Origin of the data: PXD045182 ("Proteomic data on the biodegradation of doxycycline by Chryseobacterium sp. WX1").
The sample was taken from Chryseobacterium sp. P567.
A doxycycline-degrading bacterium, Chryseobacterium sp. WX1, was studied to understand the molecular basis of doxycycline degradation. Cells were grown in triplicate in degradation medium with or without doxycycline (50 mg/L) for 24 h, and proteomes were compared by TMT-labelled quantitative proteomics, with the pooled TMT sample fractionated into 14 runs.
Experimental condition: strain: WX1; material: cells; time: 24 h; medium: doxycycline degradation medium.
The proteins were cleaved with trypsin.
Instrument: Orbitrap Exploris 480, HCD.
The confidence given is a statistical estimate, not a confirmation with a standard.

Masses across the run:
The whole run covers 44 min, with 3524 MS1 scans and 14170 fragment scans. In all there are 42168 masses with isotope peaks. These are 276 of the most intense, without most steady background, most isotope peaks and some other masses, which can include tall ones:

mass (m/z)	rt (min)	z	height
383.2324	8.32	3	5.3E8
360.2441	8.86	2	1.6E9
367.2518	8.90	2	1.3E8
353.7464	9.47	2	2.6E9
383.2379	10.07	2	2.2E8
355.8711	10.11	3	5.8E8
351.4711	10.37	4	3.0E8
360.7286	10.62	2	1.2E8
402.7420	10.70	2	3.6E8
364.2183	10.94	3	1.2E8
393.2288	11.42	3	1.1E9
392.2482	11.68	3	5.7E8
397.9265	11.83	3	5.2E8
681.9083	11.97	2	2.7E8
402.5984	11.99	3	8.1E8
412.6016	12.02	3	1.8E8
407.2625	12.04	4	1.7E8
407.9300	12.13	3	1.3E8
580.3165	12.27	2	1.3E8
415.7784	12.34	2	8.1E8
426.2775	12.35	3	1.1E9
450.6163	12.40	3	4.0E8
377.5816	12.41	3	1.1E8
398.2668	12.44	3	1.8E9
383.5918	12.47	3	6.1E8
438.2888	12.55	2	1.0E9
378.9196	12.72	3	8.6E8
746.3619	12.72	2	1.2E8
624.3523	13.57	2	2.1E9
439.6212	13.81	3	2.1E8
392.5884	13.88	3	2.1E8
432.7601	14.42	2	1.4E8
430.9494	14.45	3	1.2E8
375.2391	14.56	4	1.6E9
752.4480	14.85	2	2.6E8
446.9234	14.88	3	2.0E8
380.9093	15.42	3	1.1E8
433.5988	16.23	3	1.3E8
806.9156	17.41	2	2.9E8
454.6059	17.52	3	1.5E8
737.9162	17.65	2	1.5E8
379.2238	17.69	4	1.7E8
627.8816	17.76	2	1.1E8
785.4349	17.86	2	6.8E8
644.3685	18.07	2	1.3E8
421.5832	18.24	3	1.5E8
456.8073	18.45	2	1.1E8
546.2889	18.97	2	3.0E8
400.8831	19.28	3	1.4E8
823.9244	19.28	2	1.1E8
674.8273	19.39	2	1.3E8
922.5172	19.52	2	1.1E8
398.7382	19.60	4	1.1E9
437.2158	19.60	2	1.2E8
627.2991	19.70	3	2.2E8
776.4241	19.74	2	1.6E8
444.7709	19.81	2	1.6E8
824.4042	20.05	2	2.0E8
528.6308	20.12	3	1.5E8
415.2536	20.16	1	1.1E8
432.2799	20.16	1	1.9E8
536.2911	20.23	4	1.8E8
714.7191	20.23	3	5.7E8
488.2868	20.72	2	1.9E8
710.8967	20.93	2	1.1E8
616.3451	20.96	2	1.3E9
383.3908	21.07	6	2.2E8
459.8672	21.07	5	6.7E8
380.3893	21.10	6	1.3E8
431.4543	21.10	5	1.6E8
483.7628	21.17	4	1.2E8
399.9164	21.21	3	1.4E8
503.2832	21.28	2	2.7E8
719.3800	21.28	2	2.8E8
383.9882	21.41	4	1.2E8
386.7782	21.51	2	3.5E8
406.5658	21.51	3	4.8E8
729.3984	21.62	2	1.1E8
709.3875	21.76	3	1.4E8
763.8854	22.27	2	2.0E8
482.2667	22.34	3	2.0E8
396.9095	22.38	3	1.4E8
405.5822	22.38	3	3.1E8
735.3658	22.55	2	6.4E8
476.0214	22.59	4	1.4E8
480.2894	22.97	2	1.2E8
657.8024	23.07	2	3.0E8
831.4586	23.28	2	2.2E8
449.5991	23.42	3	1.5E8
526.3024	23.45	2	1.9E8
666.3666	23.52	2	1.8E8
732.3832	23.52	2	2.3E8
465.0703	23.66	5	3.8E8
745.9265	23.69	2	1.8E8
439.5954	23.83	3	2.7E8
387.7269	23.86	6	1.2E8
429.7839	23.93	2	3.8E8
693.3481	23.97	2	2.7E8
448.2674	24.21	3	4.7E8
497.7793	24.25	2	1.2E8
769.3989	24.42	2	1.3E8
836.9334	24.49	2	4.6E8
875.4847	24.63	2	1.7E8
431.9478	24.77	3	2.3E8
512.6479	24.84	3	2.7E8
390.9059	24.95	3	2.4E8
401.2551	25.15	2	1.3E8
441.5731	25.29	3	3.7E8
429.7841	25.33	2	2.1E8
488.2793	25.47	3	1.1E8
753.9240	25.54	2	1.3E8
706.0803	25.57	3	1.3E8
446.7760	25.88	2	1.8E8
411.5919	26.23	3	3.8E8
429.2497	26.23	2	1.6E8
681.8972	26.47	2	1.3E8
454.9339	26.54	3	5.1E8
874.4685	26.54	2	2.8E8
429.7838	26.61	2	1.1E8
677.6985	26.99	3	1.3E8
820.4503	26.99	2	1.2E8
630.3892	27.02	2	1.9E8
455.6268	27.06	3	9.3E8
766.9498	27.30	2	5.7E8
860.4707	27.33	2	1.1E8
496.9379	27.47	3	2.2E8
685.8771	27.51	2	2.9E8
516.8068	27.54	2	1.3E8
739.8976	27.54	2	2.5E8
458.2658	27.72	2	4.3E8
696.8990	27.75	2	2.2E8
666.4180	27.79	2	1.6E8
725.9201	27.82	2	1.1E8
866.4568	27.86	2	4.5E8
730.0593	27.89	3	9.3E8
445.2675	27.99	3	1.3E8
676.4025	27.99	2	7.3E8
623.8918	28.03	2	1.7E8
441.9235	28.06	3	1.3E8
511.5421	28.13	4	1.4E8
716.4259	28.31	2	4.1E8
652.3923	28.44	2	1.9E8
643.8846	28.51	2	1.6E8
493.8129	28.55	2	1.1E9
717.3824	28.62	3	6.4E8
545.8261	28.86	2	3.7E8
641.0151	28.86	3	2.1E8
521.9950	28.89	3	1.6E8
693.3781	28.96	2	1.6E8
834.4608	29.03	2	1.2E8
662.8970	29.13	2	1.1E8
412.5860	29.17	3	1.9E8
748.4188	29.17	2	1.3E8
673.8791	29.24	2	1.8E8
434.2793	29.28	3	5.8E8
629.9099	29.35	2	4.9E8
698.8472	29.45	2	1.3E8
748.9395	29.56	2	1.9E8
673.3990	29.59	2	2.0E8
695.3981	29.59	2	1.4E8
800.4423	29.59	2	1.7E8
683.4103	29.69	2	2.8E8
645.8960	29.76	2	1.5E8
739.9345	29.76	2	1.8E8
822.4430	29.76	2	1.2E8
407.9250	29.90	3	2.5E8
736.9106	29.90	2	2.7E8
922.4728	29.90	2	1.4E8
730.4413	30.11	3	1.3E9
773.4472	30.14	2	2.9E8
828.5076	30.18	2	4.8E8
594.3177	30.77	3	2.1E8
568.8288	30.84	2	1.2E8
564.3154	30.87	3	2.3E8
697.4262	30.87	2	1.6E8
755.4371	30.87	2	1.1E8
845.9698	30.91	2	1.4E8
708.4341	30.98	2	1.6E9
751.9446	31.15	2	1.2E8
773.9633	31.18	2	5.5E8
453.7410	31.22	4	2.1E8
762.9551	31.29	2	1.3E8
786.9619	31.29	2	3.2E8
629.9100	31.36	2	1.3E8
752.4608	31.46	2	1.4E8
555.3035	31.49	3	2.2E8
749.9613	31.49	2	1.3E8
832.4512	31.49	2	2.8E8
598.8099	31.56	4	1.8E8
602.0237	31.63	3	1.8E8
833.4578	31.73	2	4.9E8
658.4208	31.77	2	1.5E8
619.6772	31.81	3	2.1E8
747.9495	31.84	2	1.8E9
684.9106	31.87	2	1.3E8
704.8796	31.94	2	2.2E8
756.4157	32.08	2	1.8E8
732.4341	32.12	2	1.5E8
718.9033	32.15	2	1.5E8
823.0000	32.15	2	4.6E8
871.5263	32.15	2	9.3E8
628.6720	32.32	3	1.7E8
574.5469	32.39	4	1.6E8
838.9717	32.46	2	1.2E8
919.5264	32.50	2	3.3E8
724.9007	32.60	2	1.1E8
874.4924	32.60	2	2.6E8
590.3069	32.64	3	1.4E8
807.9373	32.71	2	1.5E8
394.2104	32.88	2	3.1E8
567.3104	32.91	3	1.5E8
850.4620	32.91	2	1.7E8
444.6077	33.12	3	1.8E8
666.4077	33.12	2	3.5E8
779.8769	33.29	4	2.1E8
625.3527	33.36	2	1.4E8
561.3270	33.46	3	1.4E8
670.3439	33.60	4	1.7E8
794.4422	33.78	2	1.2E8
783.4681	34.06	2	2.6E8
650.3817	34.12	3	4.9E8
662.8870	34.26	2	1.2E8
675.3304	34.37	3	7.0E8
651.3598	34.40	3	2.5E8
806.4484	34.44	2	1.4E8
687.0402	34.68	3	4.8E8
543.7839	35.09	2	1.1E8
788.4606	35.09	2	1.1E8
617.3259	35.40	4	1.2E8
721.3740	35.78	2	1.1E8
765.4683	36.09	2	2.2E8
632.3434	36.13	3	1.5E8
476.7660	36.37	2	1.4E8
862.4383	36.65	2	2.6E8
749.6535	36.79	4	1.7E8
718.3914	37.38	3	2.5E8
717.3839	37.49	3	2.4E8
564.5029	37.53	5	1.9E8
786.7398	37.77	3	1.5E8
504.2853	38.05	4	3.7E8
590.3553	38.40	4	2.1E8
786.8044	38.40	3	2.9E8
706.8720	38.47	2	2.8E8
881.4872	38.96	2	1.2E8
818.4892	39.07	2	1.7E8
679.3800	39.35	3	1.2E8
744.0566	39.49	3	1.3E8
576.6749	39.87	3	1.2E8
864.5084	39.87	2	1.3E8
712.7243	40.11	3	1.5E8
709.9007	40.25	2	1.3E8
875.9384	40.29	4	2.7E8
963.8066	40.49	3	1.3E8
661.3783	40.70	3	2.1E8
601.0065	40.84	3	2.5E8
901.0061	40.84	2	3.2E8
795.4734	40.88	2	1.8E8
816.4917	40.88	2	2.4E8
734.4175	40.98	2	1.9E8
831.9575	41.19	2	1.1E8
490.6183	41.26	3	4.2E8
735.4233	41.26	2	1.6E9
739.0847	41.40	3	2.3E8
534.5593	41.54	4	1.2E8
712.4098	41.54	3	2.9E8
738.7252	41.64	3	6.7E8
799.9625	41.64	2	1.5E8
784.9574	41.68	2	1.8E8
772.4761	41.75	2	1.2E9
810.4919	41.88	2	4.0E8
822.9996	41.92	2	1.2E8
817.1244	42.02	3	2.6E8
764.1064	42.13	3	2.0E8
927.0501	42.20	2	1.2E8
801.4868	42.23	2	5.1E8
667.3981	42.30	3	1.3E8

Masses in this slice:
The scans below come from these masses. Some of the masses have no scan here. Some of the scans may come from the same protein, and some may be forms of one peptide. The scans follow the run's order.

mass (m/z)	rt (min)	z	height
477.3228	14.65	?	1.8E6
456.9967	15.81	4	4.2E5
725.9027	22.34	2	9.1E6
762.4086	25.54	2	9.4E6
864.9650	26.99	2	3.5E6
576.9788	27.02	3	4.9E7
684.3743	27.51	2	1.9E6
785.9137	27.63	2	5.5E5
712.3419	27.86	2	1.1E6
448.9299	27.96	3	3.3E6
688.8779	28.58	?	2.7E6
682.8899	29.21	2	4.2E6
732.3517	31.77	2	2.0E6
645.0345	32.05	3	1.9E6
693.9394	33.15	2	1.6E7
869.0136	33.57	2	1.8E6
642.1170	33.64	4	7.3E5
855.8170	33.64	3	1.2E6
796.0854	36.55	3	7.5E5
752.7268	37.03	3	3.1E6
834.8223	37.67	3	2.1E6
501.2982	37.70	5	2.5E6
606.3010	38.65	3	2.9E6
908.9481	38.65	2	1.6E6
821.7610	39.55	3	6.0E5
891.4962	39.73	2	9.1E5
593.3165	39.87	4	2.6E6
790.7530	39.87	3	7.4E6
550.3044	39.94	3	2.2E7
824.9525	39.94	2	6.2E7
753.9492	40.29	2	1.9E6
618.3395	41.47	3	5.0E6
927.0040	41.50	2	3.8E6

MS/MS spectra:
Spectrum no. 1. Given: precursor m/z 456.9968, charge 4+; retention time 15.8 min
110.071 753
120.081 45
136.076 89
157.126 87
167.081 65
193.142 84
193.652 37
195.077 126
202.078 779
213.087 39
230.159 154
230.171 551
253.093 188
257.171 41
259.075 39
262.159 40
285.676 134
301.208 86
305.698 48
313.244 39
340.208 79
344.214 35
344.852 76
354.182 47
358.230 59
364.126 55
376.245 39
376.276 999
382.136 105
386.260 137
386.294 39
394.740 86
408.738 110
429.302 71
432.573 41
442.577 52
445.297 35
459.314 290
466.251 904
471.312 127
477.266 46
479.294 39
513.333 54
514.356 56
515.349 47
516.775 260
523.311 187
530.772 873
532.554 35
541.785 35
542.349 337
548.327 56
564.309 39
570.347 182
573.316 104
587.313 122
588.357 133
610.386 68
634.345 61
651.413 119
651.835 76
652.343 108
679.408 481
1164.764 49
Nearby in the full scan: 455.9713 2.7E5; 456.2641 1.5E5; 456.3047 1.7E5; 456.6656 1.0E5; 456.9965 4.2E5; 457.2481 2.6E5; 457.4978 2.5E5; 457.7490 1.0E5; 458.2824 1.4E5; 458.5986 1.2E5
Peak assignments: 376.276 = y1, 523.311 = y2, 262.159 = y2++, 301.208 = b1, 471.312 = b3, 542.349 = b4, 679.408 = b5, 340.208 = b5++, 408.738 = b6++, 466.251 = b7++, 530.772 = b8++, 354.182 = b8+++, 587.313 = b9++, 651.835 = b10++, 459.314 = y2-CH4SO, 230.159 = y2-CH4SO++, 588.357 = y3-CH4SO, 634.345 = y3-H2O, 386.294 = a2, 514.356 = a4, 651.413 = a5, 253.093 = HD internal, 364.126 = HDE-H2O internal, 382.136 = HDE internal, 110.071 = imm(H), 230.171 = intact tag, 652.343 = b10++ iso1
Likeliest peptide: (tmt)-AIGAHHDEIEM(ox)K(tmt)
Confidence in the match: very high
From: Ribonuclease Y (rny, A0A411DLU8, Chryseobacterium indologenes)

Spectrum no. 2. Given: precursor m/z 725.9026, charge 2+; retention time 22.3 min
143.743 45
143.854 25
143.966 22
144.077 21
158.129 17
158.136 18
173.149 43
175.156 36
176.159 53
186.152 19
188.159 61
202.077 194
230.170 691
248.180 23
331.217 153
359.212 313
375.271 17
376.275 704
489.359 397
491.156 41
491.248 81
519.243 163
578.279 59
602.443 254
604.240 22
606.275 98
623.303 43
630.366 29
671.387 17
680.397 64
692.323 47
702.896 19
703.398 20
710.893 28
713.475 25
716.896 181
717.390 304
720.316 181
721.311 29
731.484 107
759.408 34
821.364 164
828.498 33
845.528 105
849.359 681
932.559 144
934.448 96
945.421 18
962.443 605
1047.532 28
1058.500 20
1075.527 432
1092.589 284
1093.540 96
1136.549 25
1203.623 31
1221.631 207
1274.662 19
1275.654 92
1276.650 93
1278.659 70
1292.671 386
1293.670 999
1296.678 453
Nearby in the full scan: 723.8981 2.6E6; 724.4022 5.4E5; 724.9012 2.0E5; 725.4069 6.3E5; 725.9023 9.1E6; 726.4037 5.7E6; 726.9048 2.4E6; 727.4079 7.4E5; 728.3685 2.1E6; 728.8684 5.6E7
Peak assignments: 376.275 = y1, 489.359 = y2, 602.443 = y3, 731.484 = y4, 845.528 = y5, 932.559 = y6, 1092.589 = y7, 359.212 = b1, 519.243 = b2, 606.275 = b3, 720.316 = b4, 849.359 = b5, 962.443 = b6, 1075.527 = b7, 713.475 = y4-H2O, 828.498 = y5-NH3, 945.421 = b6-NH3, 1058.500 = b7-NH3, 331.217 = a1, 491.248 = a2, 578.279 = a3, 692.323 = a4, 821.364 = a5, 934.448 = a6, 1047.532 = a7, 716.896 = p-H2O++, 717.390 = p-NH3++, 491.156 = C(cam)SNE internal, 230.170 = intact tag
Likeliest peptide: (tmt)-EC(cam)SNEIIK(tmt)
Confidence in the match: very high
From: DNA repair protein RadA (radA, A0A5R9PLF9, Chryseobacterium indologenes)

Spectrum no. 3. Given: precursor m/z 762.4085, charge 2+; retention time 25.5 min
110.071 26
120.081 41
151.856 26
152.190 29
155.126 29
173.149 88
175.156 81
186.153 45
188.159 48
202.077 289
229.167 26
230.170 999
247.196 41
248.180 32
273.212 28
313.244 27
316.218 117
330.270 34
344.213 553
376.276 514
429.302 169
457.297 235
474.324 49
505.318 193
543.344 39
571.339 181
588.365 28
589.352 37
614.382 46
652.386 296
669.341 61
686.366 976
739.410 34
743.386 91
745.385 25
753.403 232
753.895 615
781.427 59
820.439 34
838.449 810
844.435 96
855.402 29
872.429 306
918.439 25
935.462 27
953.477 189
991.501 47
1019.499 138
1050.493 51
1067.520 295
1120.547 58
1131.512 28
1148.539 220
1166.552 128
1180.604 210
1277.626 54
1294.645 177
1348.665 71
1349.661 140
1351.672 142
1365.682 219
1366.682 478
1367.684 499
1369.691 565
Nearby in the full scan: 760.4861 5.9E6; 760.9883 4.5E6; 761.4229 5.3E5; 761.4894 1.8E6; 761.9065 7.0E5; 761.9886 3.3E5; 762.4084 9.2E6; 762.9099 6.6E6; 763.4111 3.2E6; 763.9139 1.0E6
Peak assignments: 376.276 = y1, 505.318 = y2, 652.386 = y3, 781.427 = y4, 838.449 = y5, 953.477 = y6, 1067.520 = y7, 1180.604 = y8, 344.213 = b1, 457.297 = b2, 571.339 = b3, 686.366 = b4, 743.386 = b5, 872.429 = b6, 1019.499 = b7, 1148.539 = b8, 820.439 = y5-H2O, 935.462 = y6-H2O, 1050.493 = y7-NH3, 669.341 = b4-NH3, 855.402 = b6-NH3, 1131.512 = b8-NH3, 316.218 = a1, 429.302 = a2, 543.344 = a3, 844.435 = a6, 991.501 = a7, 1120.547 = a8, 753.403 = p-H2O++, 753.895 = p-NH3++, 120.081 = imm(F), 230.170 = intact tag
Likeliest peptide: (tmt)-NLNDGEFEK(tmt)
Confidence in the match: very high
From: Phosphoribosylformylglycinamidine synthase (EU348_03130, A0A411DIW3, Chryseobacterium indologenes)

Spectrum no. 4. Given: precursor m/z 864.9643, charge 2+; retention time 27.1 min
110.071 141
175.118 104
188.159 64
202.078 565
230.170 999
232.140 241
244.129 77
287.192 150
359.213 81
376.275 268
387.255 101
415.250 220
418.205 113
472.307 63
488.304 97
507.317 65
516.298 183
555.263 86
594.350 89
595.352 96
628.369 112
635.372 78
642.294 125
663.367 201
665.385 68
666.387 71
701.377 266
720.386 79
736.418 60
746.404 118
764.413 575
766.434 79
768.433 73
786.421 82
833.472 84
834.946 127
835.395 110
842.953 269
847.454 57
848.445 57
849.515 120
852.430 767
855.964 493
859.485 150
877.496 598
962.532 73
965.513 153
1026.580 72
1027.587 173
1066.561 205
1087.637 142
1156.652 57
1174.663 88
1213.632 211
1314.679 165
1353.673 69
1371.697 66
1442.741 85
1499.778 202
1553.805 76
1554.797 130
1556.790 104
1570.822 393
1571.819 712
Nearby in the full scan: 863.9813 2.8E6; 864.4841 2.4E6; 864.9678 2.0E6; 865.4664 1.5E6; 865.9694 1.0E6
Peak assignments: 175.118 = y1, 232.140 = y2, 418.205 = y4, 555.263 = y5, 642.294 = y6, 852.430 = y8, 965.513 = y9, 1066.561 = y10, 1213.632 = y11, 1314.679 = y12, 1442.741 = y13, 287.192 = b1, 415.250 = b2, 516.298 = b3, 663.367 = b4, 764.413 = b5, 877.496 = b6, 1087.637 = b8, 1174.663 = b9, 1554.797 = b13, 746.404 = b5-H2O, 859.485 = b6-H2O, 1156.652 = b9-H2O, 387.255 = a2, 488.304 = a3, 635.372 = a4, 736.418 = a5, 855.964 = p-H2O++, 110.071 = imm(H), 230.170 = intact tag
Likeliest peptide: (tmt)-GQTFTIPISHGEGR
Confidence in the match: very high
From: Phosphoribosylformylglycinamidine synthase (EU348_03130, A0A411DIW3, Chryseobacterium indologenes)

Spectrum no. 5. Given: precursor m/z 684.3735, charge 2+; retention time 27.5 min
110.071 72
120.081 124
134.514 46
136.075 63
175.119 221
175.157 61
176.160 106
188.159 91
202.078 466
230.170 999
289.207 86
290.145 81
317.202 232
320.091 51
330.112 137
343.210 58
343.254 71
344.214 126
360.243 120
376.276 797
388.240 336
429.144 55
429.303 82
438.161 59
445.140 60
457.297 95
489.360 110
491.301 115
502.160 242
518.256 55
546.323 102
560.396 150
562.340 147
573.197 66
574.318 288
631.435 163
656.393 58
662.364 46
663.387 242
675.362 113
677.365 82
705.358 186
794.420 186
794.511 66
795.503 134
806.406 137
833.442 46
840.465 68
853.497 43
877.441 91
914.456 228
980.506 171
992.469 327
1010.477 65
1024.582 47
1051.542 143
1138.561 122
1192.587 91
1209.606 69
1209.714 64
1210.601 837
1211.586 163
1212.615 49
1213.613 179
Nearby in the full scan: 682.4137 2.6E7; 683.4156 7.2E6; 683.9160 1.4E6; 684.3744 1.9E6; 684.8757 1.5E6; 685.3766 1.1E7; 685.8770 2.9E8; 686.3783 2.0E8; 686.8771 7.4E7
Peak assignments: 376.276 = y1, 491.301 = y2, 562.340 = y3, 663.387 = y4, 794.420 = y5, 980.506 = y6, 1051.542 = y7, 317.202 = b1, 388.240 = b2, 574.318 = b3, 705.358 = b4, 806.406 = b5, 877.441 = b6, 992.469 = b7, 289.207 = a1, 360.243 = a2, 546.323 = a3, 677.365 = a4, 675.362 = p-H2O++, 230.170 = intact tag
Likeliest peptide: (tmt)-SAWMTADK(tmt)
Confidence in the match: very high
From: StlD/DarB family beta-ketosynthase (EU348_12810, A0A411DNR3, Chryseobacterium indologenes)

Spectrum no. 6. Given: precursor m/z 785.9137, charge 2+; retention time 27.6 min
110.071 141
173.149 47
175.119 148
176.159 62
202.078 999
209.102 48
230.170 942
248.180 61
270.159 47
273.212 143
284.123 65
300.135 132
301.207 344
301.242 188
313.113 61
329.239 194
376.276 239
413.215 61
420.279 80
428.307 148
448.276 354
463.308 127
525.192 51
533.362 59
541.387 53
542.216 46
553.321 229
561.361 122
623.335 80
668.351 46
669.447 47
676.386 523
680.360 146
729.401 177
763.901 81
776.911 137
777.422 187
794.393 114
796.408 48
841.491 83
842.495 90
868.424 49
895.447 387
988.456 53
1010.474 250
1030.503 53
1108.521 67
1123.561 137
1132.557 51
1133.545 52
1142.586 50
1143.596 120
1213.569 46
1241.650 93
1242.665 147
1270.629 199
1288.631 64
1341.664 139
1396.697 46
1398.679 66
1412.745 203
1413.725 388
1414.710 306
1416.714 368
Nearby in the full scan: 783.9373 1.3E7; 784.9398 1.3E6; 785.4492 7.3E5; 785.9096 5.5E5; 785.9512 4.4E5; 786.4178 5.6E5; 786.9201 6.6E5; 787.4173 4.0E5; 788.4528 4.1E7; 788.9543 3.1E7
Peak assignments: 376.276 = y1, 463.308 = y2, 623.335 = y3, 680.360 = y4, 895.447 = y6, 1010.474 = y7, 1123.561 = y8, 1270.629 = y9, 301.207 = b1, 448.276 = b2, 561.361 = b3, 676.386 = b4, 1108.521 = b8, 273.212 = a1, 420.279 = a2, 533.362 = a3, 776.911 = p-H2O++, 230.170 = intact tag
Likeliest peptide: (tmt)-AFLDTNGC(cam)SK(tmt)
Confidence in the match: high
From: Phosphoribosylformylglycinamidine synthase (EU348_03130, A0A411DIW3, Chryseobacterium indologenes)

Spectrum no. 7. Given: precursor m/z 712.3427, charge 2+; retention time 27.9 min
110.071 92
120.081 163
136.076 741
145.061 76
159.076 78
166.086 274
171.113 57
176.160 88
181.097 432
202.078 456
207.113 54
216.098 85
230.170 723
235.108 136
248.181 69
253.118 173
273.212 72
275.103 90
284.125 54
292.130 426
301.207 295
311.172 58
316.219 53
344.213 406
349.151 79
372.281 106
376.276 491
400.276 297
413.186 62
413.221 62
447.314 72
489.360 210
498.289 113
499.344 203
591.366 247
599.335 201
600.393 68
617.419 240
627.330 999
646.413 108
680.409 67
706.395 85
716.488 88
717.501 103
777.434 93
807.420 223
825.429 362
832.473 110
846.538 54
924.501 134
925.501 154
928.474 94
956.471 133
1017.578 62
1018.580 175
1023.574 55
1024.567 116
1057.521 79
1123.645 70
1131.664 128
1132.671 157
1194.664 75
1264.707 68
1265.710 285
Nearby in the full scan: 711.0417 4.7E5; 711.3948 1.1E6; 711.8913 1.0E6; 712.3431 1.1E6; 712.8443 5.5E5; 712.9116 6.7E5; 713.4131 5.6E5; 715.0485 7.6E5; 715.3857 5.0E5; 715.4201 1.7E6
Peak assignments: 166.086 = y1, 253.118 = y2, 344.213 = b1, 498.289 = b3, 627.330 = b4, 825.429 = b6, 956.471 = b7, 1057.521 = b8, 235.108 = y2-H2O, 292.130 = y3-H2O, 349.151 = y4-H2O, 807.420 = b6-H2O, 316.219 = a1, 599.335 = a4, 928.474 = a7, 216.098 = TGG internal, 284.125 = PGE internal, 120.081 = imm(F), 230.170 = intact tag
Likeliest peptide: (tmt)-NPGEPTMTGGSF
Confidence in the match: very high
From: Uncharacterized protein (EU348_02320, A0A411DIA5, Chryseobacterium indologenes)

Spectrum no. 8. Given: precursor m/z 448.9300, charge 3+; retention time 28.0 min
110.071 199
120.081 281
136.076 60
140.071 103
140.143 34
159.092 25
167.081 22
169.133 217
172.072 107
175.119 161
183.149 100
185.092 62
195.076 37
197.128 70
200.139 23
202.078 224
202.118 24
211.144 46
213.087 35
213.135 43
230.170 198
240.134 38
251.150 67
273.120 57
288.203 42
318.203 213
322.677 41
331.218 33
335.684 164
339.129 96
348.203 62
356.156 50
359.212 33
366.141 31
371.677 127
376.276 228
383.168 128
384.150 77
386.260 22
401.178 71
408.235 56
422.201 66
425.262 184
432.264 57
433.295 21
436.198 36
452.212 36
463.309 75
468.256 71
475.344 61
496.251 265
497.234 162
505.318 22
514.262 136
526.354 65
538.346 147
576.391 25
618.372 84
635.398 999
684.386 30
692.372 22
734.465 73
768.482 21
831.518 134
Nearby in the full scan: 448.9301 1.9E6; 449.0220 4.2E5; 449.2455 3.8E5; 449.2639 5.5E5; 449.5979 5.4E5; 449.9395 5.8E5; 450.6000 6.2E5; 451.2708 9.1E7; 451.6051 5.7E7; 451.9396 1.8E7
Peak assignments: 175.119 = y1, 288.203 = y2, 425.262 = y3, 213.135 = y3++, 538.346 = y4, 635.398 = y5, 318.203 = y5++, 734.465 = y6, 831.518 = y7, 401.178 = b4, 514.262 = b5, 408.235 = y3-NH3, 618.372 = y5-NH3, 213.087 = b2-NH3, 383.168 = b4-H2O, 384.150 = b4-NH3, 496.251 = b5-H2O, 497.234 = b5-NH3, 692.372 = b7-H2O, 202.118 = a2, 169.133 = PV-CO internal, 172.072 = GN internal, 183.149 = LP-CO internal, 197.128 = PV internal, 211.144 = LP internal, 251.150 = LH internal, 273.120 = TGN internal, 348.203 = PLH internal, 110.071 = imm(H)
Likeliest peptide: QTGNLPVPLHLR
Confidence in the match: very high
From: Replication-associated recombination protein A (EU348_09250, A0A411DLZ3, Chryseobacterium indologenes)

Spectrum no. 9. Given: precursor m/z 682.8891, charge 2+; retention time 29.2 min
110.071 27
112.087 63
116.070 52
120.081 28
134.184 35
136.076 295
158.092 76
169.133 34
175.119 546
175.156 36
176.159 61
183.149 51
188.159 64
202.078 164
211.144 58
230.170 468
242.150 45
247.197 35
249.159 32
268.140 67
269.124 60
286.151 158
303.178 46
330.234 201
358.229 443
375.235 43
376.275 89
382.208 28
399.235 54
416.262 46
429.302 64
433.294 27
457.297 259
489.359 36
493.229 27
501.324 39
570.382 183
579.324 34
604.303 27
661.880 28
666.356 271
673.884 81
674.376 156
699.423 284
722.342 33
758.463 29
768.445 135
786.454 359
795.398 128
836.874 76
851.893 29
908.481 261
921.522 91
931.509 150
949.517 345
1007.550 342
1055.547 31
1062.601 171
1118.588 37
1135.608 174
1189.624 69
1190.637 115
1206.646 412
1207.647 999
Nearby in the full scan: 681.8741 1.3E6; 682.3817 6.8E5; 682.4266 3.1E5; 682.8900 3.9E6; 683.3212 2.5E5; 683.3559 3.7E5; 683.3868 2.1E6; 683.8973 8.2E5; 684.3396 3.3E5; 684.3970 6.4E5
Peak assignments: 175.119 = y1, 303.178 = y2, 416.262 = y3, 579.324 = y4, 666.356 = y5, 795.398 = y6, 908.481 = y7, 1007.550 = y8, 358.229 = b1, 457.297 = b2, 570.382 = b3, 699.423 = b4, 786.454 = b5, 949.517 = b6, 1062.601 = b7, 158.092 = y1-NH3, 286.151 = y2-NH3, 399.235 = y3-NH3, 768.445 = b5-H2O, 931.509 = b6-H2O, 330.234 = a1, 429.302 = a2, 758.463 = a5, 921.522 = a6, 673.884 = p-H2O++, 674.376 = p-NH3++, 242.150 = IQ internal, 493.229 = LESY internal, 112.087 = imm(R-NH3), 136.076 = imm(Y), 230.170 = intact tag
Likeliest peptide: (tmt)-QVLESYIQR
Confidence in the match: very high
From: Ribonuclease Y (rny, A0A411DLU8, Chryseobacterium indologenes)

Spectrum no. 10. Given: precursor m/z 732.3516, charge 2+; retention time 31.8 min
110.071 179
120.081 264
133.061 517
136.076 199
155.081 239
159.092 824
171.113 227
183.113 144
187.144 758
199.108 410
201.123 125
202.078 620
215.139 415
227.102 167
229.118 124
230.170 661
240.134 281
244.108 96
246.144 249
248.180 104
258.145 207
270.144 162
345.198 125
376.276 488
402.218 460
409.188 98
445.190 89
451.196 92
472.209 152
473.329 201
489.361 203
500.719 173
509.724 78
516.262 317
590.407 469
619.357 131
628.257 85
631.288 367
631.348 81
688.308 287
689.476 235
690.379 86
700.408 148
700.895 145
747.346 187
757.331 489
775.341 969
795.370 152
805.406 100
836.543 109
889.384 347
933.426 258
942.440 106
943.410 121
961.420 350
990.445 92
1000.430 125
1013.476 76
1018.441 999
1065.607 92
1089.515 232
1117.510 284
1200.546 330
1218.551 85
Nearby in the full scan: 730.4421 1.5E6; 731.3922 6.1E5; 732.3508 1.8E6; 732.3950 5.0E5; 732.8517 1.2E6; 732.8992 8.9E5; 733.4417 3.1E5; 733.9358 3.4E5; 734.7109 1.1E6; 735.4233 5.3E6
Peak assignments: no ion series assigned
Likeliest peptide: unknown

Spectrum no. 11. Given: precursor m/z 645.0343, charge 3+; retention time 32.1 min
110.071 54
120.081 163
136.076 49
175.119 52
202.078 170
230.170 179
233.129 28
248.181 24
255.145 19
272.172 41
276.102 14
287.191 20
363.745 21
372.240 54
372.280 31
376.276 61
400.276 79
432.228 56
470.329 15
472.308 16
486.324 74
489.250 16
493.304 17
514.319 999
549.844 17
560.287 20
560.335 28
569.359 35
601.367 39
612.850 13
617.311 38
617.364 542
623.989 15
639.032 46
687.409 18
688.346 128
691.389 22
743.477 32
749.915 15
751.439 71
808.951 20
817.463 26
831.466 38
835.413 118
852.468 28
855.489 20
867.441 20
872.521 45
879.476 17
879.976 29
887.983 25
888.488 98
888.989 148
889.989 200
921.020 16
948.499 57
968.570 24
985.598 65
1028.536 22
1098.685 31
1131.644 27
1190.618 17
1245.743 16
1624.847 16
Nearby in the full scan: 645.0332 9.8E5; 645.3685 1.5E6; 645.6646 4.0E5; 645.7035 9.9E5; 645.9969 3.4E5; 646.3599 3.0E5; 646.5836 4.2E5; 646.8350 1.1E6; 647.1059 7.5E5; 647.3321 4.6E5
Peak assignments: 175.119 = y1, 272.172 = y2, 743.477 = y4, 372.240 = y4++, 872.521 = y5, 985.598 = y6, 493.304 = y6++, 1098.685 = y7, 549.844 = y7++, 1245.743 = y8, 687.409 = y10++, 751.439 = y12++, 808.951 = y13++, 432.228 = b2, 489.250 = b3, 560.287 = b4, 617.311 = b5, 688.346 = b6, 835.413 = b7, 948.499 = b8, 1190.618 = b10, 831.466 = b12++, 255.145 = y2-NH3, 855.489 = y5-NH3, 968.570 = y6-NH3, 639.032 = p-H2O+++, 569.359 = NK(tmt)P internal, 120.081 = imm(F), 230.170 = intact tag
Likeliest peptide: (tmt)-SDGAGAFLLENK(tmt)PR
Confidence in the match: very high
From: StlD/DarB family beta-ketosynthase (EU348_12810, A0A411DNR3, Chryseobacterium indologenes)

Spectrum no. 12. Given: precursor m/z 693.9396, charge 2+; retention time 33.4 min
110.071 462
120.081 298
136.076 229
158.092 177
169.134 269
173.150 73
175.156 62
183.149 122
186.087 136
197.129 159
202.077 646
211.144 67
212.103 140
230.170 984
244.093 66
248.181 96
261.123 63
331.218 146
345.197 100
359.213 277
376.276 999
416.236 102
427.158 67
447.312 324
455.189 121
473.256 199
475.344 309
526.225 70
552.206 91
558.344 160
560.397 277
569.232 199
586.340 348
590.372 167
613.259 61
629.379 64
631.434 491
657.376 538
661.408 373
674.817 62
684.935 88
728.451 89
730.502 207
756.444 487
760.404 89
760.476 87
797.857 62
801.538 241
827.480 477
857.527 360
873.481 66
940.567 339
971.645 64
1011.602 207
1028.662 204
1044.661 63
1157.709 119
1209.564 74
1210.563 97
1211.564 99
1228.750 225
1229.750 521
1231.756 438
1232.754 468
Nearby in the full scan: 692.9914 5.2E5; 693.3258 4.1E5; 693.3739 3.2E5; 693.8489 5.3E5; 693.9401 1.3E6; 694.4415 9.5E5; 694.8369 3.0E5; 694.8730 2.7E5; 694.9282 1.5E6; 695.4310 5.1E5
Peak assignments: 376.276 = y1, 447.312 = y2, 560.397 = y3, 631.434 = y4, 730.502 = y5, 801.538 = y6, 971.645 = y8, 1028.662 = y9, 359.213 = b1, 416.236 = b2, 473.256 = b3, 586.340 = b4, 657.376 = b5, 756.444 = b6, 827.480 = b7, 940.567 = b8, 1011.602 = b9, 331.218 = a1, 558.344 = a4, 629.379 = a5, 728.451 = a6, 684.935 = p-H2O++, 230.170 = intact tag
Likeliest peptide: (tmt)-EGGLAVALAK(tmt)
Confidence in the match: very high
From: Phosphoribosylformylglycinamidine synthase (EU348_03130, A0A411DIW3, Chryseobacterium indologenes)

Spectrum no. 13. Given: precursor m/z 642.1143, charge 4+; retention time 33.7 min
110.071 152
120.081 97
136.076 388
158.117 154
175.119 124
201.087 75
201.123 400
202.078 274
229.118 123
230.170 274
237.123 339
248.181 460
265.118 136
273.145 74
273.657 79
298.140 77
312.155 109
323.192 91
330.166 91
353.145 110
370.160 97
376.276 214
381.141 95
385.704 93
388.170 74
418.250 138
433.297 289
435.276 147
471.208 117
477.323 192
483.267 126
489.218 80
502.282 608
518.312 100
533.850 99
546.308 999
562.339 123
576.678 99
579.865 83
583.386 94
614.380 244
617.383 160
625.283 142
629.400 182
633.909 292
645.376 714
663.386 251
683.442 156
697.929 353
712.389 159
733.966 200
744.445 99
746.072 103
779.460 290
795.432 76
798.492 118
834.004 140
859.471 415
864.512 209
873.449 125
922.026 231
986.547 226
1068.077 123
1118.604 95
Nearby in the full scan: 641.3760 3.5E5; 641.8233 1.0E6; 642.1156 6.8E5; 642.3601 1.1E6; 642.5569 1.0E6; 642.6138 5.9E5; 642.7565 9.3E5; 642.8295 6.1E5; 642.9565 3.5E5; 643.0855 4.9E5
Peak assignments: 175.119 = y1, 483.267 = y4, 533.850 = y7++, 583.386 = y8++, 633.909 = y9++, 683.442 = y10++, 733.966 = y11++, 798.492 = y12++, 834.004 = y13++, 502.282 = b3, 230.170 = intact tag
Likeliest peptide: (tmt)-SANPNGEAETVTVLLK(tmt)PNPR
Confidence in the match: very high
From: DNA gyrase/topoisomerase IV subunit A (EU348_10420, A0A411DMK3, Chryseobacterium indologenes)

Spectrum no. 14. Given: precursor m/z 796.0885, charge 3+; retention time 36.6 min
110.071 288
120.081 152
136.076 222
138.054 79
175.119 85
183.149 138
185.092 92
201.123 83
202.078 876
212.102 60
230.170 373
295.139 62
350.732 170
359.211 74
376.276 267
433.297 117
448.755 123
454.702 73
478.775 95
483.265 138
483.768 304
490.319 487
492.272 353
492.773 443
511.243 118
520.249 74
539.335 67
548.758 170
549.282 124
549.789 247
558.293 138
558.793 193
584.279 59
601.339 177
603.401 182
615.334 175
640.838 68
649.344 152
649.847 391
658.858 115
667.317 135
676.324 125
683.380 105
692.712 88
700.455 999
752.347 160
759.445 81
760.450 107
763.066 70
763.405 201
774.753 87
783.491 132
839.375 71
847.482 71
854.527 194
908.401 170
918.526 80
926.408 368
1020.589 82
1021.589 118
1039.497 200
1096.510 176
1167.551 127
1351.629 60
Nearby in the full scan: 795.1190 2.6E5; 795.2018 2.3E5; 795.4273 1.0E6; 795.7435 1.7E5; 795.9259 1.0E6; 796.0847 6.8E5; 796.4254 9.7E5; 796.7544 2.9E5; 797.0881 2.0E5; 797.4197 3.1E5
Peak assignments: 376.276 = y1, 433.297 = y2, 490.319 = y3, 603.401 = y4, 700.455 = y5, 350.732 = y5++, 847.482 = y6, 918.526 = y7, 359.211 = b1, 752.347 = b4, 839.375 = b5, 926.408 = b6, 1039.497 = b7, 1096.510 = b8, 1167.551 = b9, 783.491 = y6-CH4SO, 854.527 = y7-CH4SO, 601.339 = y10-H2O++, 908.401 = b6-H2O, 1351.629 = b11-H2O, 774.753 = p-CH4SO+++, 120.081 = imm(F), 230.170 = intact tag
Likeliest peptide: (tmt)-EMFDSSIGATTVAM(ox)PLGGK(tmt)
Confidence in the match: high
From: Phosphoribosylformylglycinamidine synthase (EU348_03130, A0A411DIW3, Chryseobacterium indologenes)

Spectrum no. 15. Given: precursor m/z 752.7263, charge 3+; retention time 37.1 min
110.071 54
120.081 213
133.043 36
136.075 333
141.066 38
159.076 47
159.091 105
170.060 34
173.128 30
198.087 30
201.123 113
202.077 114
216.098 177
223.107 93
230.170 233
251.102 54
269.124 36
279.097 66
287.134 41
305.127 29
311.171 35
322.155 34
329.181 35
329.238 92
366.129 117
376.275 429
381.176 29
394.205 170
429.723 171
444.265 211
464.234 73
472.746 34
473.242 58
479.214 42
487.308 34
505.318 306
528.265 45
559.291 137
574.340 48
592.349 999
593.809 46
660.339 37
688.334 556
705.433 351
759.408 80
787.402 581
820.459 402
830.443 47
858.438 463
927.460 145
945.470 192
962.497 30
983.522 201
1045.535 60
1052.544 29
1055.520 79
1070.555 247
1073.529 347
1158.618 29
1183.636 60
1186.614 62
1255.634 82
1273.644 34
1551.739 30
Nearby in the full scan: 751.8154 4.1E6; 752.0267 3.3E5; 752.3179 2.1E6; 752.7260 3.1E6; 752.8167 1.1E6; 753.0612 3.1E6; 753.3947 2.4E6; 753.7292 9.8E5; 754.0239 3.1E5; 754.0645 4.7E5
Peak assignments: 376.275 = y1, 505.318 = y2, 592.349 = y3, 705.433 = y4, 820.459 = y5, 983.522 = y6, 1070.555 = y7, 1183.636 = y8, 329.238 = b1, 444.265 = b2, 559.291 = b3, 688.334 = b4, 787.402 = b5, 858.438 = b6, 945.470 = b7, 1073.529 = b8, 1186.614 = b9, 1273.644 = b10, 1551.739 = b12, 487.308 = y2-H2O, 574.340 = y3-H2O, 1052.544 = y7-H2O, 927.460 = b7-H2O, 1055.520 = b8-H2O, 1255.634 = b10-H2O, 660.339 = a4, 759.408 = a5, 830.443 = a6, 1045.535 = a8, 1158.618 = a9, 141.066 = AS-H2O internal, 159.076 = AS internal, 173.128 = LS-CO internal, 198.087 = SQ-H2O internal, 201.123 = LS internal, 216.098 = SQ internal, 223.107 = SY-CO internal, 251.102 = SY internal, 269.124 = ASQ-H2O internal, 279.097 = YD internal, 287.134 = ASQ internal, 311.171 = SQL-H2O internal, 329.181 = SQL internal, 366.129 = SYD internal, 479.214 = LSYD internal, 136.075 = imm(Y), 230.170 = intact tag
Likeliest peptide: (tmt)-VN(deam)DEVASQLSYDISEK(tmt)
Confidence in the match: very high
From: Ribonuclease Y (rny, A0A411DLU8, Chryseobacterium indologenes)

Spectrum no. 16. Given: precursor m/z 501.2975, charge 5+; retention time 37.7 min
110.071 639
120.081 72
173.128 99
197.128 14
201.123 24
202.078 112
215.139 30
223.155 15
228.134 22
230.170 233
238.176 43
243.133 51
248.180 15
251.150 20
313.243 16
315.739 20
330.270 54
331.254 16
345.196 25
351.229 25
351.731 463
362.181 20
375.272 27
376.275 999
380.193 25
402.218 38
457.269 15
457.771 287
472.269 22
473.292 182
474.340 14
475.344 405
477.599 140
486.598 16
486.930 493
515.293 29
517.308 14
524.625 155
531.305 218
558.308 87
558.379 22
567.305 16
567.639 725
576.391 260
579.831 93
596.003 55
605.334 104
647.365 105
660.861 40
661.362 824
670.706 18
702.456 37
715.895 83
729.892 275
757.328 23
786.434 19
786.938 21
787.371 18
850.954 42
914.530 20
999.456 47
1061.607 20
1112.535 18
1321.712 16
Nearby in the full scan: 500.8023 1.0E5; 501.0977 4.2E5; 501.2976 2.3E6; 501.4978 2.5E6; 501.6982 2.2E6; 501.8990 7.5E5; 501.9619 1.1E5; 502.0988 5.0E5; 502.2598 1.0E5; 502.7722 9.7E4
Peak assignments: 376.275 = y1, 475.344 = y2, 238.176 = y2++, 576.391 = y3, 702.456 = b2, 351.731 = b2++, 914.530 = b4, 457.771 = b4++, 1061.607 = b5, 531.305 = b5++, 579.831 = b6++, 1321.712 = b7, 661.362 = b7++, 729.892 = b8++, 486.930 = b8+++, 786.434 = b9++, 524.625 = b9+++, 850.954 = b10++, 567.639 = b10+++, 605.334 = b11+++, 558.379 = y3-H2O, 173.128 = TV-CO internal, 197.128 = IT-H2O internal, 201.123 = TV internal, 215.139 = IT internal, 223.155 = HI-CO internal, 243.133 = IE internal, 251.150 = HI internal, 362.181 = HIE-H2O internal, 380.193 = HIE internal, 457.269 = EIIT internal, 757.328 = PDFPYH internal, 110.071 = imm(H), 120.081 = imm(F), 230.170 = intact tag, 786.938 = b9++ iso1
Likeliest peptide: (tmt)-K(tmt)DPDFPYHIEIITVK(tmt)
Confidence in the match: very high
From: Uncharacterized protein (EU348_03280, A0A411DIZ5, Chryseobacterium indologenes)

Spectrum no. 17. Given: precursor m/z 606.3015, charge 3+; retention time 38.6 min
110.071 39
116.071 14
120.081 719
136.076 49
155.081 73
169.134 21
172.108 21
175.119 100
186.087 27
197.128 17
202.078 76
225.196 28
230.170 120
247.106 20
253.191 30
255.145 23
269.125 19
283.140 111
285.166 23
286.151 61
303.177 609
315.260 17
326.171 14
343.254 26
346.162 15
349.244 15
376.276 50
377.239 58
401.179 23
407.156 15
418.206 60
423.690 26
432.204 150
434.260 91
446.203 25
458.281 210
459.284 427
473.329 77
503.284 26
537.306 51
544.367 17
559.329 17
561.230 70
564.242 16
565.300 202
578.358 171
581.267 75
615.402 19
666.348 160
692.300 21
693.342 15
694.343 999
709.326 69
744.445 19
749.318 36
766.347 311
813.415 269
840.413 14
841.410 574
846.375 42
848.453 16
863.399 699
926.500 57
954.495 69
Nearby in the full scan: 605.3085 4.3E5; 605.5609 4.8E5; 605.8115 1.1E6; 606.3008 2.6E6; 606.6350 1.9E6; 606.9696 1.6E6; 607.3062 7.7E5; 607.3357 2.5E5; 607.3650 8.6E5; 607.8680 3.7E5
Peak assignments: 175.119 = y1, 303.177 = y2, 418.206 = y3, 581.267 = y4, 709.326 = y5, 766.347 = y6, 863.399 = y7, 432.204 = y7++, 377.239 = b1, 434.260 = b2, 565.300 = b3, 694.343 = b4, 841.410 = b5, 954.495 = b6, 285.166 = y2-H2O, 286.151 = y2-NH3, 401.179 = y3-NH3, 564.242 = y4-NH3, 692.300 = y5-NH3, 346.162 = y5-H2O++, 749.318 = y6-NH3, 846.375 = y7-NH3, 423.690 = y7-NH3++, 349.244 = a1, 537.306 = a3, 666.348 = a4, 813.415 = a5, 926.500 = a6, 155.081 = PG internal, 186.087 = GQ internal, 283.140 = PGQ internal, 407.156 = QYD internal, 446.203 = PGQY internal, 561.230 = PGQYD internal, 120.081 = imm(F), 136.076 = imm(Y), 230.170 = intact tag
Likeliest peptide: (tmt)-FGMEFLPGQYDQR
Confidence in the match: very high
From: Phosphoribosylformylglycinamidine synthase (EU348_03130, A0A411DIW3, Chryseobacterium indologenes)

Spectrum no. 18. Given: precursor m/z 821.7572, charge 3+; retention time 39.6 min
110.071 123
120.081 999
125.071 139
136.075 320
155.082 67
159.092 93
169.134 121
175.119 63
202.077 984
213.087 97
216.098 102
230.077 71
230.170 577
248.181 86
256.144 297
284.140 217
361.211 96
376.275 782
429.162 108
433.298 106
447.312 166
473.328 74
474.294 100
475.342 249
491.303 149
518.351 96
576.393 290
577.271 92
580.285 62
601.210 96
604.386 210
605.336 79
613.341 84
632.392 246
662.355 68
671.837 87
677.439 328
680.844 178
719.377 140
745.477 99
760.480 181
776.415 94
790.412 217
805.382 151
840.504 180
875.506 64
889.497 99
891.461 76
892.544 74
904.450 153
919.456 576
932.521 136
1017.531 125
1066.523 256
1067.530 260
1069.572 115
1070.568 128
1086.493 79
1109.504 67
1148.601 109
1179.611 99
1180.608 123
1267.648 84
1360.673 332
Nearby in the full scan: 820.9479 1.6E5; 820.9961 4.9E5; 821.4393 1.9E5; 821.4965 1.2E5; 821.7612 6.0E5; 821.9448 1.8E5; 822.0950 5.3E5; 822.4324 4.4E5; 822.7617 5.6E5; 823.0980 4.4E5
Peak assignments: 376.275 = y1, 475.342 = y2, 576.393 = y3, 677.439 = y4, 840.504 = y5, 1069.572 = y7, 361.211 = b1, 474.294 = b2, 605.336 = b3, 662.355 = b4, 719.377 = b5, 790.412 = b6, 919.456 = b7, 1066.523 = b8, 1179.611 = b9, 1180.608 = y8-NH3, 891.461 = a7, 216.098 = SQ internal, 230.077 = NN(deam) internal, 120.081 = imm(F), 136.075 = imm(Y), 230.170 = intact tag, 1067.530 = b8 iso1, 1070.568 = y7 iso1
Likeliest peptide: (tmt)-MIMGGAEFLSQNN(deam)YTTVK(tmt)
Confidence in the match: low
Competing matches: (tmt)-MIMGGAEFLSQN(deam)NYTTVK(tmt) [very low]
Positional isomers that this scan does not fully resolve.
From: DUF4595 domain-containing protein (EU348_03610, A0A411DIX2, Chryseobacterium indologenes)

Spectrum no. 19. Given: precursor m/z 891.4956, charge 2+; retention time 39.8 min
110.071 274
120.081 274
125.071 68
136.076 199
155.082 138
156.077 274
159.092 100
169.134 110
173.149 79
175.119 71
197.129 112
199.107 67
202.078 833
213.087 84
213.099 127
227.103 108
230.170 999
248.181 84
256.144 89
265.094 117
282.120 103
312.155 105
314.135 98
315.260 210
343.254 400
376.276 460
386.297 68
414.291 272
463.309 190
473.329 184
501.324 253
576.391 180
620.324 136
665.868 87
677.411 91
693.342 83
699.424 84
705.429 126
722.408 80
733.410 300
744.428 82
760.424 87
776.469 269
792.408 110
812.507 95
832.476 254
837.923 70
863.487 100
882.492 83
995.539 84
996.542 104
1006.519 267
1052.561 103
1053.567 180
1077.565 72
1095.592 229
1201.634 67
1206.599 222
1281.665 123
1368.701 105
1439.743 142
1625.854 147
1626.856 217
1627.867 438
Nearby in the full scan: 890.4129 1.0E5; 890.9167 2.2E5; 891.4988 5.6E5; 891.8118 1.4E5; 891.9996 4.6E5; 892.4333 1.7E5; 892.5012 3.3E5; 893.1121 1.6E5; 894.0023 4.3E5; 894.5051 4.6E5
Peak assignments: 376.276 = y1, 463.309 = y2, 576.391 = y3, 705.429 = y4, 776.469 = y5, 1095.592 = y8, 1281.665 = y9, 1368.701 = y10, 1439.743 = y11, 343.254 = b1, 414.291 = b2, 501.324 = b3, 744.428 = b5, 1006.519 = b7, 1077.565 = b8, 1206.599 = b9, 315.260 = a1, 386.297 = a2, 473.329 = a3, 882.492 = p-H2O++, 120.081 = imm(F), 159.092 = imm(W), 230.170 = intact tag
Likeliest peptide: (tmt)-LASWGFDAEISK(tmt)
Confidence in the match: very high
From: Phosphoribosylformylglycinamidine synthase (EU348_03130, A0A411DIW3, Chryseobacterium indologenes)

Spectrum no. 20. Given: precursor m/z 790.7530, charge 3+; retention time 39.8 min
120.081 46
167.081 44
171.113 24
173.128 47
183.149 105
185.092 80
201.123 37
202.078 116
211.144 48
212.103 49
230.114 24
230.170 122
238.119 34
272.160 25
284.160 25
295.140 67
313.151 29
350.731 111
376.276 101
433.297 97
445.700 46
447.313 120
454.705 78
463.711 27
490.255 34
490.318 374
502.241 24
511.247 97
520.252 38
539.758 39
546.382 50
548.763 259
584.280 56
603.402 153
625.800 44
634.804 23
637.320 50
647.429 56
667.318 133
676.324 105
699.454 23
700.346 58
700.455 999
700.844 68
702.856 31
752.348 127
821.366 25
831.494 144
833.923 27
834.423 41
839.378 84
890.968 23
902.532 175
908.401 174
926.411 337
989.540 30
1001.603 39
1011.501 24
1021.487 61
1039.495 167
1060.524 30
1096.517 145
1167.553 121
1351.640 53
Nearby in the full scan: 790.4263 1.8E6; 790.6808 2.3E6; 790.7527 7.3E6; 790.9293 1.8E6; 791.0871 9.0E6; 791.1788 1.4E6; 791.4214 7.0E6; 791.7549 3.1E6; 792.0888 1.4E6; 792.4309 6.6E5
Against scan 14, this peptide measures about 16.01 Da lighter. Shared peaks include scan 14's b8, b9, y1, y2, y3, y4, y5 and y5++. Moved by the same mass: scan 14's y6 to 831.494, y7 to 902.532.
Peak assignments: 376.276 = y1, 433.297 = y2, 490.318 = y3, 603.402 = y4, 700.455 = y5, 350.731 = y5++, 831.494 = y6, 902.532 = y7, 1001.603 = y8, 490.255 = b2, 637.320 = b3, 752.348 = b4, 839.378 = b5, 926.411 = b6, 1039.495 = b7, 1096.517 = b8, 1167.553 = b9, 821.366 = b5-H2O, 908.401 = b6-H2O, 1021.487 = b7-H2O, 1351.640 = b11-H2O, 1011.501 = a7, 171.113 = IG internal, 173.128 = SI-CO internal, 183.149 = PL-CO internal, 201.123 = SI internal, 211.144 = PL internal, 212.103 = GAT-H2O internal, 230.114 = GAT internal, 272.160 = TVA internal, 120.081 = imm(F), 230.170 = intact tag
Likeliest peptide: (tmt)-EMFDSSIGATTVAMPLGGK(tmt)
Confidence in the match: very high
From: Phosphoribosylformylglycinamidine synthase (EU348_03130, A0A411DIW3, Chryseobacterium indologenes)

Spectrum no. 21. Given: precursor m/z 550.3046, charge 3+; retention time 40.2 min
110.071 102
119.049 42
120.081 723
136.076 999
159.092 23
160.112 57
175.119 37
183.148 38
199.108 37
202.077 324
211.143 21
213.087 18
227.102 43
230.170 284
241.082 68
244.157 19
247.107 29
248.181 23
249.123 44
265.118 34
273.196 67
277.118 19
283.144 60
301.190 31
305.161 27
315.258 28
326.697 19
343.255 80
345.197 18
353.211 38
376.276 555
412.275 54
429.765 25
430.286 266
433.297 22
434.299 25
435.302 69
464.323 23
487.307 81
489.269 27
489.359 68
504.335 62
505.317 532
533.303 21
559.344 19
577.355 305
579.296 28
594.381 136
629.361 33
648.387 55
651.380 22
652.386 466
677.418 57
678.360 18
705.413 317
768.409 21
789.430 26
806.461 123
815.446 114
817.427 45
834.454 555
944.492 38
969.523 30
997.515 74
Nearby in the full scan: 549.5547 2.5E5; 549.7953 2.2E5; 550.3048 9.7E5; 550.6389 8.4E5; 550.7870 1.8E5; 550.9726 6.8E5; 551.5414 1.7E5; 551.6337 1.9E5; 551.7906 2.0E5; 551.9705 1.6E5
Peak assignments: 376.276 = y1, 505.317 = y2, 652.386 = y3, 326.697 = y3++, 815.446 = y4, 944.492 = y5, 343.255 = b1, 430.286 = b2, 577.355 = b3, 705.413 = b4, 834.454 = b5, 997.515 = b6, 487.307 = y2-H2O, 244.157 = y2-H2O++, 412.275 = b2-H2O, 559.344 = b3-H2O, 817.427 = b5-NH3, 315.258 = a1, 677.418 = a4, 806.461 = a5, 969.523 = a6, 249.123 = FE-CO internal, 277.118 = FE internal, 120.081 = imm(F), 136.076 = imm(Y), 230.170 = intact tag
Likeliest peptide: (tmt)-LSFQEYFEK(tmt)
Confidence in the match: very high
From: Phosphoribosylformylglycinamidine synthase (EU348_03130, A0A411DIW3, Chryseobacterium indologenes)

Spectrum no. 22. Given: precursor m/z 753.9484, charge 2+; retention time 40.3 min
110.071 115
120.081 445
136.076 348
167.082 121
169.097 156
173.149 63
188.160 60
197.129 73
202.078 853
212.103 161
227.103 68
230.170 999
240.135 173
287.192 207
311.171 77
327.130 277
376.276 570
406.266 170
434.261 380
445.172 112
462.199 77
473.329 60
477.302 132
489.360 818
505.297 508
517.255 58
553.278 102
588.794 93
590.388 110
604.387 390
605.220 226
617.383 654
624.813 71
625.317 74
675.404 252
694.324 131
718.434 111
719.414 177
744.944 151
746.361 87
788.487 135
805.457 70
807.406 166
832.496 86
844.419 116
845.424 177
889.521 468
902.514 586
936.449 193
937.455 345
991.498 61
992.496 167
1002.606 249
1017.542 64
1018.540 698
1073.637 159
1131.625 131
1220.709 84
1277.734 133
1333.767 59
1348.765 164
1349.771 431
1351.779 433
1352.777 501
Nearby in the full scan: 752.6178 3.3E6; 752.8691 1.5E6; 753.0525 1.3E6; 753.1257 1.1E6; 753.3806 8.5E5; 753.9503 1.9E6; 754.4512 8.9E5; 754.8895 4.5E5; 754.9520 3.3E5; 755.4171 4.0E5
Peak assignments: 376.276 = y1, 489.360 = y2, 604.387 = y3, 719.414 = y4, 832.496 = y5, 889.521 = y6, 1002.606 = y7, 1073.637 = y8, 1220.709 = y9, 287.192 = b1, 434.261 = b2, 505.297 = b3, 675.404 = b5, 788.487 = b6, 1018.540 = b8, 1131.625 = b9, 406.266 = a2, 477.302 = a3, 744.944 = p-H2O++, 120.081 = imm(F), 230.170 = intact tag
Likeliest peptide: (tmt)-GFALGLDDLK(tmt)
Confidence in the match: very high
From: Phosphoribosylformylglycinamidine synthase (EU348_03130, A0A411DIW3, Chryseobacterium indologenes)

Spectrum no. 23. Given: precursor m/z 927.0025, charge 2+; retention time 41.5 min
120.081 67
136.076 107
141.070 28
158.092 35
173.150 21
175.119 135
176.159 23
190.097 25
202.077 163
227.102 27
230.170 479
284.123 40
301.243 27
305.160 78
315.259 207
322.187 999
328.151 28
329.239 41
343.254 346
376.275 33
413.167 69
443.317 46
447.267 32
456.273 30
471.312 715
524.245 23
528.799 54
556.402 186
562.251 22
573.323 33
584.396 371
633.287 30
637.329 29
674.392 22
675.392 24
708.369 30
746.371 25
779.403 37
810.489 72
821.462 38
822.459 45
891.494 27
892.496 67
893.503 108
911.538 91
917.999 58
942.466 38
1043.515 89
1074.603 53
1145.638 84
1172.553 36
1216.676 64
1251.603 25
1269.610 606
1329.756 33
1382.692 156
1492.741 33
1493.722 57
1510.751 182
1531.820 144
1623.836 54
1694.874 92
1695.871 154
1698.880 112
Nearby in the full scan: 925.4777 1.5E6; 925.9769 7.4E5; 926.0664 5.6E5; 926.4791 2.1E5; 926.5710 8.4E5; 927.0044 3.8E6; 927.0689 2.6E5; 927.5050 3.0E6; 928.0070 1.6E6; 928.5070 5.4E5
Peak assignments: 175.119 = y1, 322.187 = y2, 524.245 = y4, 637.329 = y5, 708.369 = y6, 779.403 = y7, 942.466 = y8, 1043.515 = y9, 1172.553 = y10, 1269.610 = y11, 1382.692 = y12, 1510.751 = y13, 343.254 = b1, 471.312 = b2, 584.396 = b3, 810.489 = b5, 911.538 = b6, 1074.603 = b7, 1145.638 = b8, 1216.676 = b9, 1329.756 = b10, 1531.820 = b12, 158.092 = y1-NH3, 305.160 = y2-NH3, 1251.603 = y11-H2O, 1492.741 = y13-H2O, 1493.722 = y13-NH3, 315.259 = a1, 443.317 = a2, 556.402 = a3, 917.999 = p-H2O++, 227.102 = PE internal, 328.151 = PET internal, 562.251 = PETYA internal, 633.287 = PETYAA internal, 120.081 = imm(F), 136.076 = imm(Y), 230.170 = intact tag
Likeliest peptide: (tmt)-IQLPETYAALSDFR
Confidence in the match: very high
From: Uncharacterized protein (EU348_03465, A0A411DIS4, Chryseobacterium indologenes)

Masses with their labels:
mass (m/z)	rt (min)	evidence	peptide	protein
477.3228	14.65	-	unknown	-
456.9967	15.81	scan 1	(tmt)-AIGAHHDEIEM(ox)K(tmt)	rny
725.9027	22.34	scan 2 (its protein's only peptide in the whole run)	(tmt)-EC(cam)SNEIIK(tmt)	radA (rests on one peptide)
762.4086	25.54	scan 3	(tmt)-NLNDGEFEK(tmt)	Phosphoribosylformylglycinamidine synthase (A0A411DIW3)
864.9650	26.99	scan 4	(tmt)-GQTFTIPISHGEGR	Phosphoribosylformylglycinamidine synthase (A0A411DIW3)
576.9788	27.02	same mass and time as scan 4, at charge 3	(tmt)-GQTFTIPISHGEGR	Phosphoribosylformylglycinamidine synthase (A0A411DIW3)
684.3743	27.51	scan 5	(tmt)-SAWMTADK(tmt)	StlD/DarB family beta-ketosynthase (A0A411DNR3)
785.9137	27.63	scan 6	(tmt)-AFLDTNGC(cam)SK(tmt)	Phosphoribosylformylglycinamidine synthase (A0A411DIW3)
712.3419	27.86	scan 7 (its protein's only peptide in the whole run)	(tmt)-NPGEPTMTGGSF	Uncharacterized protein (A0A411DIA5) (rests on one peptide)
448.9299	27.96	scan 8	QTGNLPVPLHLR	Replication-associated recombination protein A (A0A411DLZ3)
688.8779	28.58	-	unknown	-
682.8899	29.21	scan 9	(tmt)-QVLESYIQR	rny
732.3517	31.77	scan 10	unknown	-
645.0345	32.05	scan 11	(tmt)-SDGAGAFLLENK(tmt)PR	StlD/DarB family beta-ketosynthase (A0A411DNR3)
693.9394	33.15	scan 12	(tmt)-EGGLAVALAK(tmt)	Phosphoribosylformylglycinamidine synthase (A0A411DIW3)
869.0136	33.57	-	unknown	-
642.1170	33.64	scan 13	(tmt)-SANPNGEAETVTVLLK(tmt)PNPR	DNA gyrase/topoisomerase IV subunit A (A0A411DMK3)
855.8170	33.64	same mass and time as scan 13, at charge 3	(tmt)-SANPNGEAETVTVLLK(tmt)PNPR	DNA gyrase/topoisomerase IV subunit A (A0A411DMK3)
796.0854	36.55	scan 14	(tmt)-EMFDSSIGATTVAM(ox)PLGGK(tmt)	Phosphoribosylformylglycinamidine synthase (A0A411DIW3)
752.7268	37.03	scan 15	(tmt)-VN(deam)DEVASQLSYDISEK(tmt)	rny
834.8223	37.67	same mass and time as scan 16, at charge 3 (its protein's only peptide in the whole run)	(tmt)-K(tmt)DPDFPYHIEIITVK(tmt)	Uncharacterized protein (A0A411DIZ5) (rests on one peptide)
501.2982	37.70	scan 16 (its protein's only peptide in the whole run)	(tmt)-K(tmt)DPDFPYHIEIITVK(tmt)	Uncharacterized protein (A0A411DIZ5) (rests on one peptide)
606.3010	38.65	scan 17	(tmt)-FGMEFLPGQYDQR	Phosphoribosylformylglycinamidine synthase (A0A411DIW3)
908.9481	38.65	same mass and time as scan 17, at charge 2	(tmt)-FGMEFLPGQYDQR	Phosphoribosylformylglycinamidine synthase (A0A411DIW3)
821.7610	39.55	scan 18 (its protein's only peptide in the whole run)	(tmt)-MIMGGAEFLSQNN(deam)YTTVK(tmt) (site uncertain)	DUF4595 domain-containing protein (A0A411DIX2) (rests on one peptide)
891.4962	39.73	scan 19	(tmt)-LASWGFDAEISK(tmt)	Phosphoribosylformylglycinamidine synthase (A0A411DIW3)
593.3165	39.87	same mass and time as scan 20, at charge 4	(tmt)-EMFDSSIGATTVAMPLGGK(tmt)	Phosphoribosylformylglycinamidine synthase (A0A411DIW3)
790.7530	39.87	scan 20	(tmt)-EMFDSSIGATTVAMPLGGK(tmt)	Phosphoribosylformylglycinamidine synthase (A0A411DIW3)
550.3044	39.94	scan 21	(tmt)-LSFQEYFEK(tmt)	Phosphoribosylformylglycinamidine synthase (A0A411DIW3)
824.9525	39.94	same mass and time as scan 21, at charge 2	(tmt)-LSFQEYFEK(tmt)	Phosphoribosylformylglycinamidine synthase (A0A411DIW3)
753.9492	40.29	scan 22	(tmt)-GFALGLDDLK(tmt)	Phosphoribosylformylglycinamidine synthase (A0A411DIW3)
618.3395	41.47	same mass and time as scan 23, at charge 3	(tmt)-IQLPETYAALSDFR	Uncharacterized protein (A0A411DIS4)
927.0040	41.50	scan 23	(tmt)-IQLPETYAALSDFR	Uncharacterized protein (A0A411DIS4)

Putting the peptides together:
- Scans 1, 9 and 15: 3 peptides of Ribonuclease Y (rny, A0A411DLU8, Chryseobacterium indologenes). These scans cover residues 404-415, 438-446 and 481-496 of its 522 residues.
- Scans 3, 4, 6, 12, 14, 17, 19, 20, 21 and 22: 9 peptides of Phosphoribosylformylglycinamidine synthase (EU348_03130, A0A411DIW3, Chryseobacterium indologenes). These scans cover residues 46-54, 79-91, 180-189, 593-602, 643-661, 687-698, 728-736, 852-861 and 1130-1143 of its 1231 residues.
- Scans 5 and 11: 2 peptides of StlD/DarB family beta-ketosynthase (EU348_12810, A0A411DNR3, Chryseobacterium indologenes). These scans cover residues 156-163 and 192-205 of its 379 residues.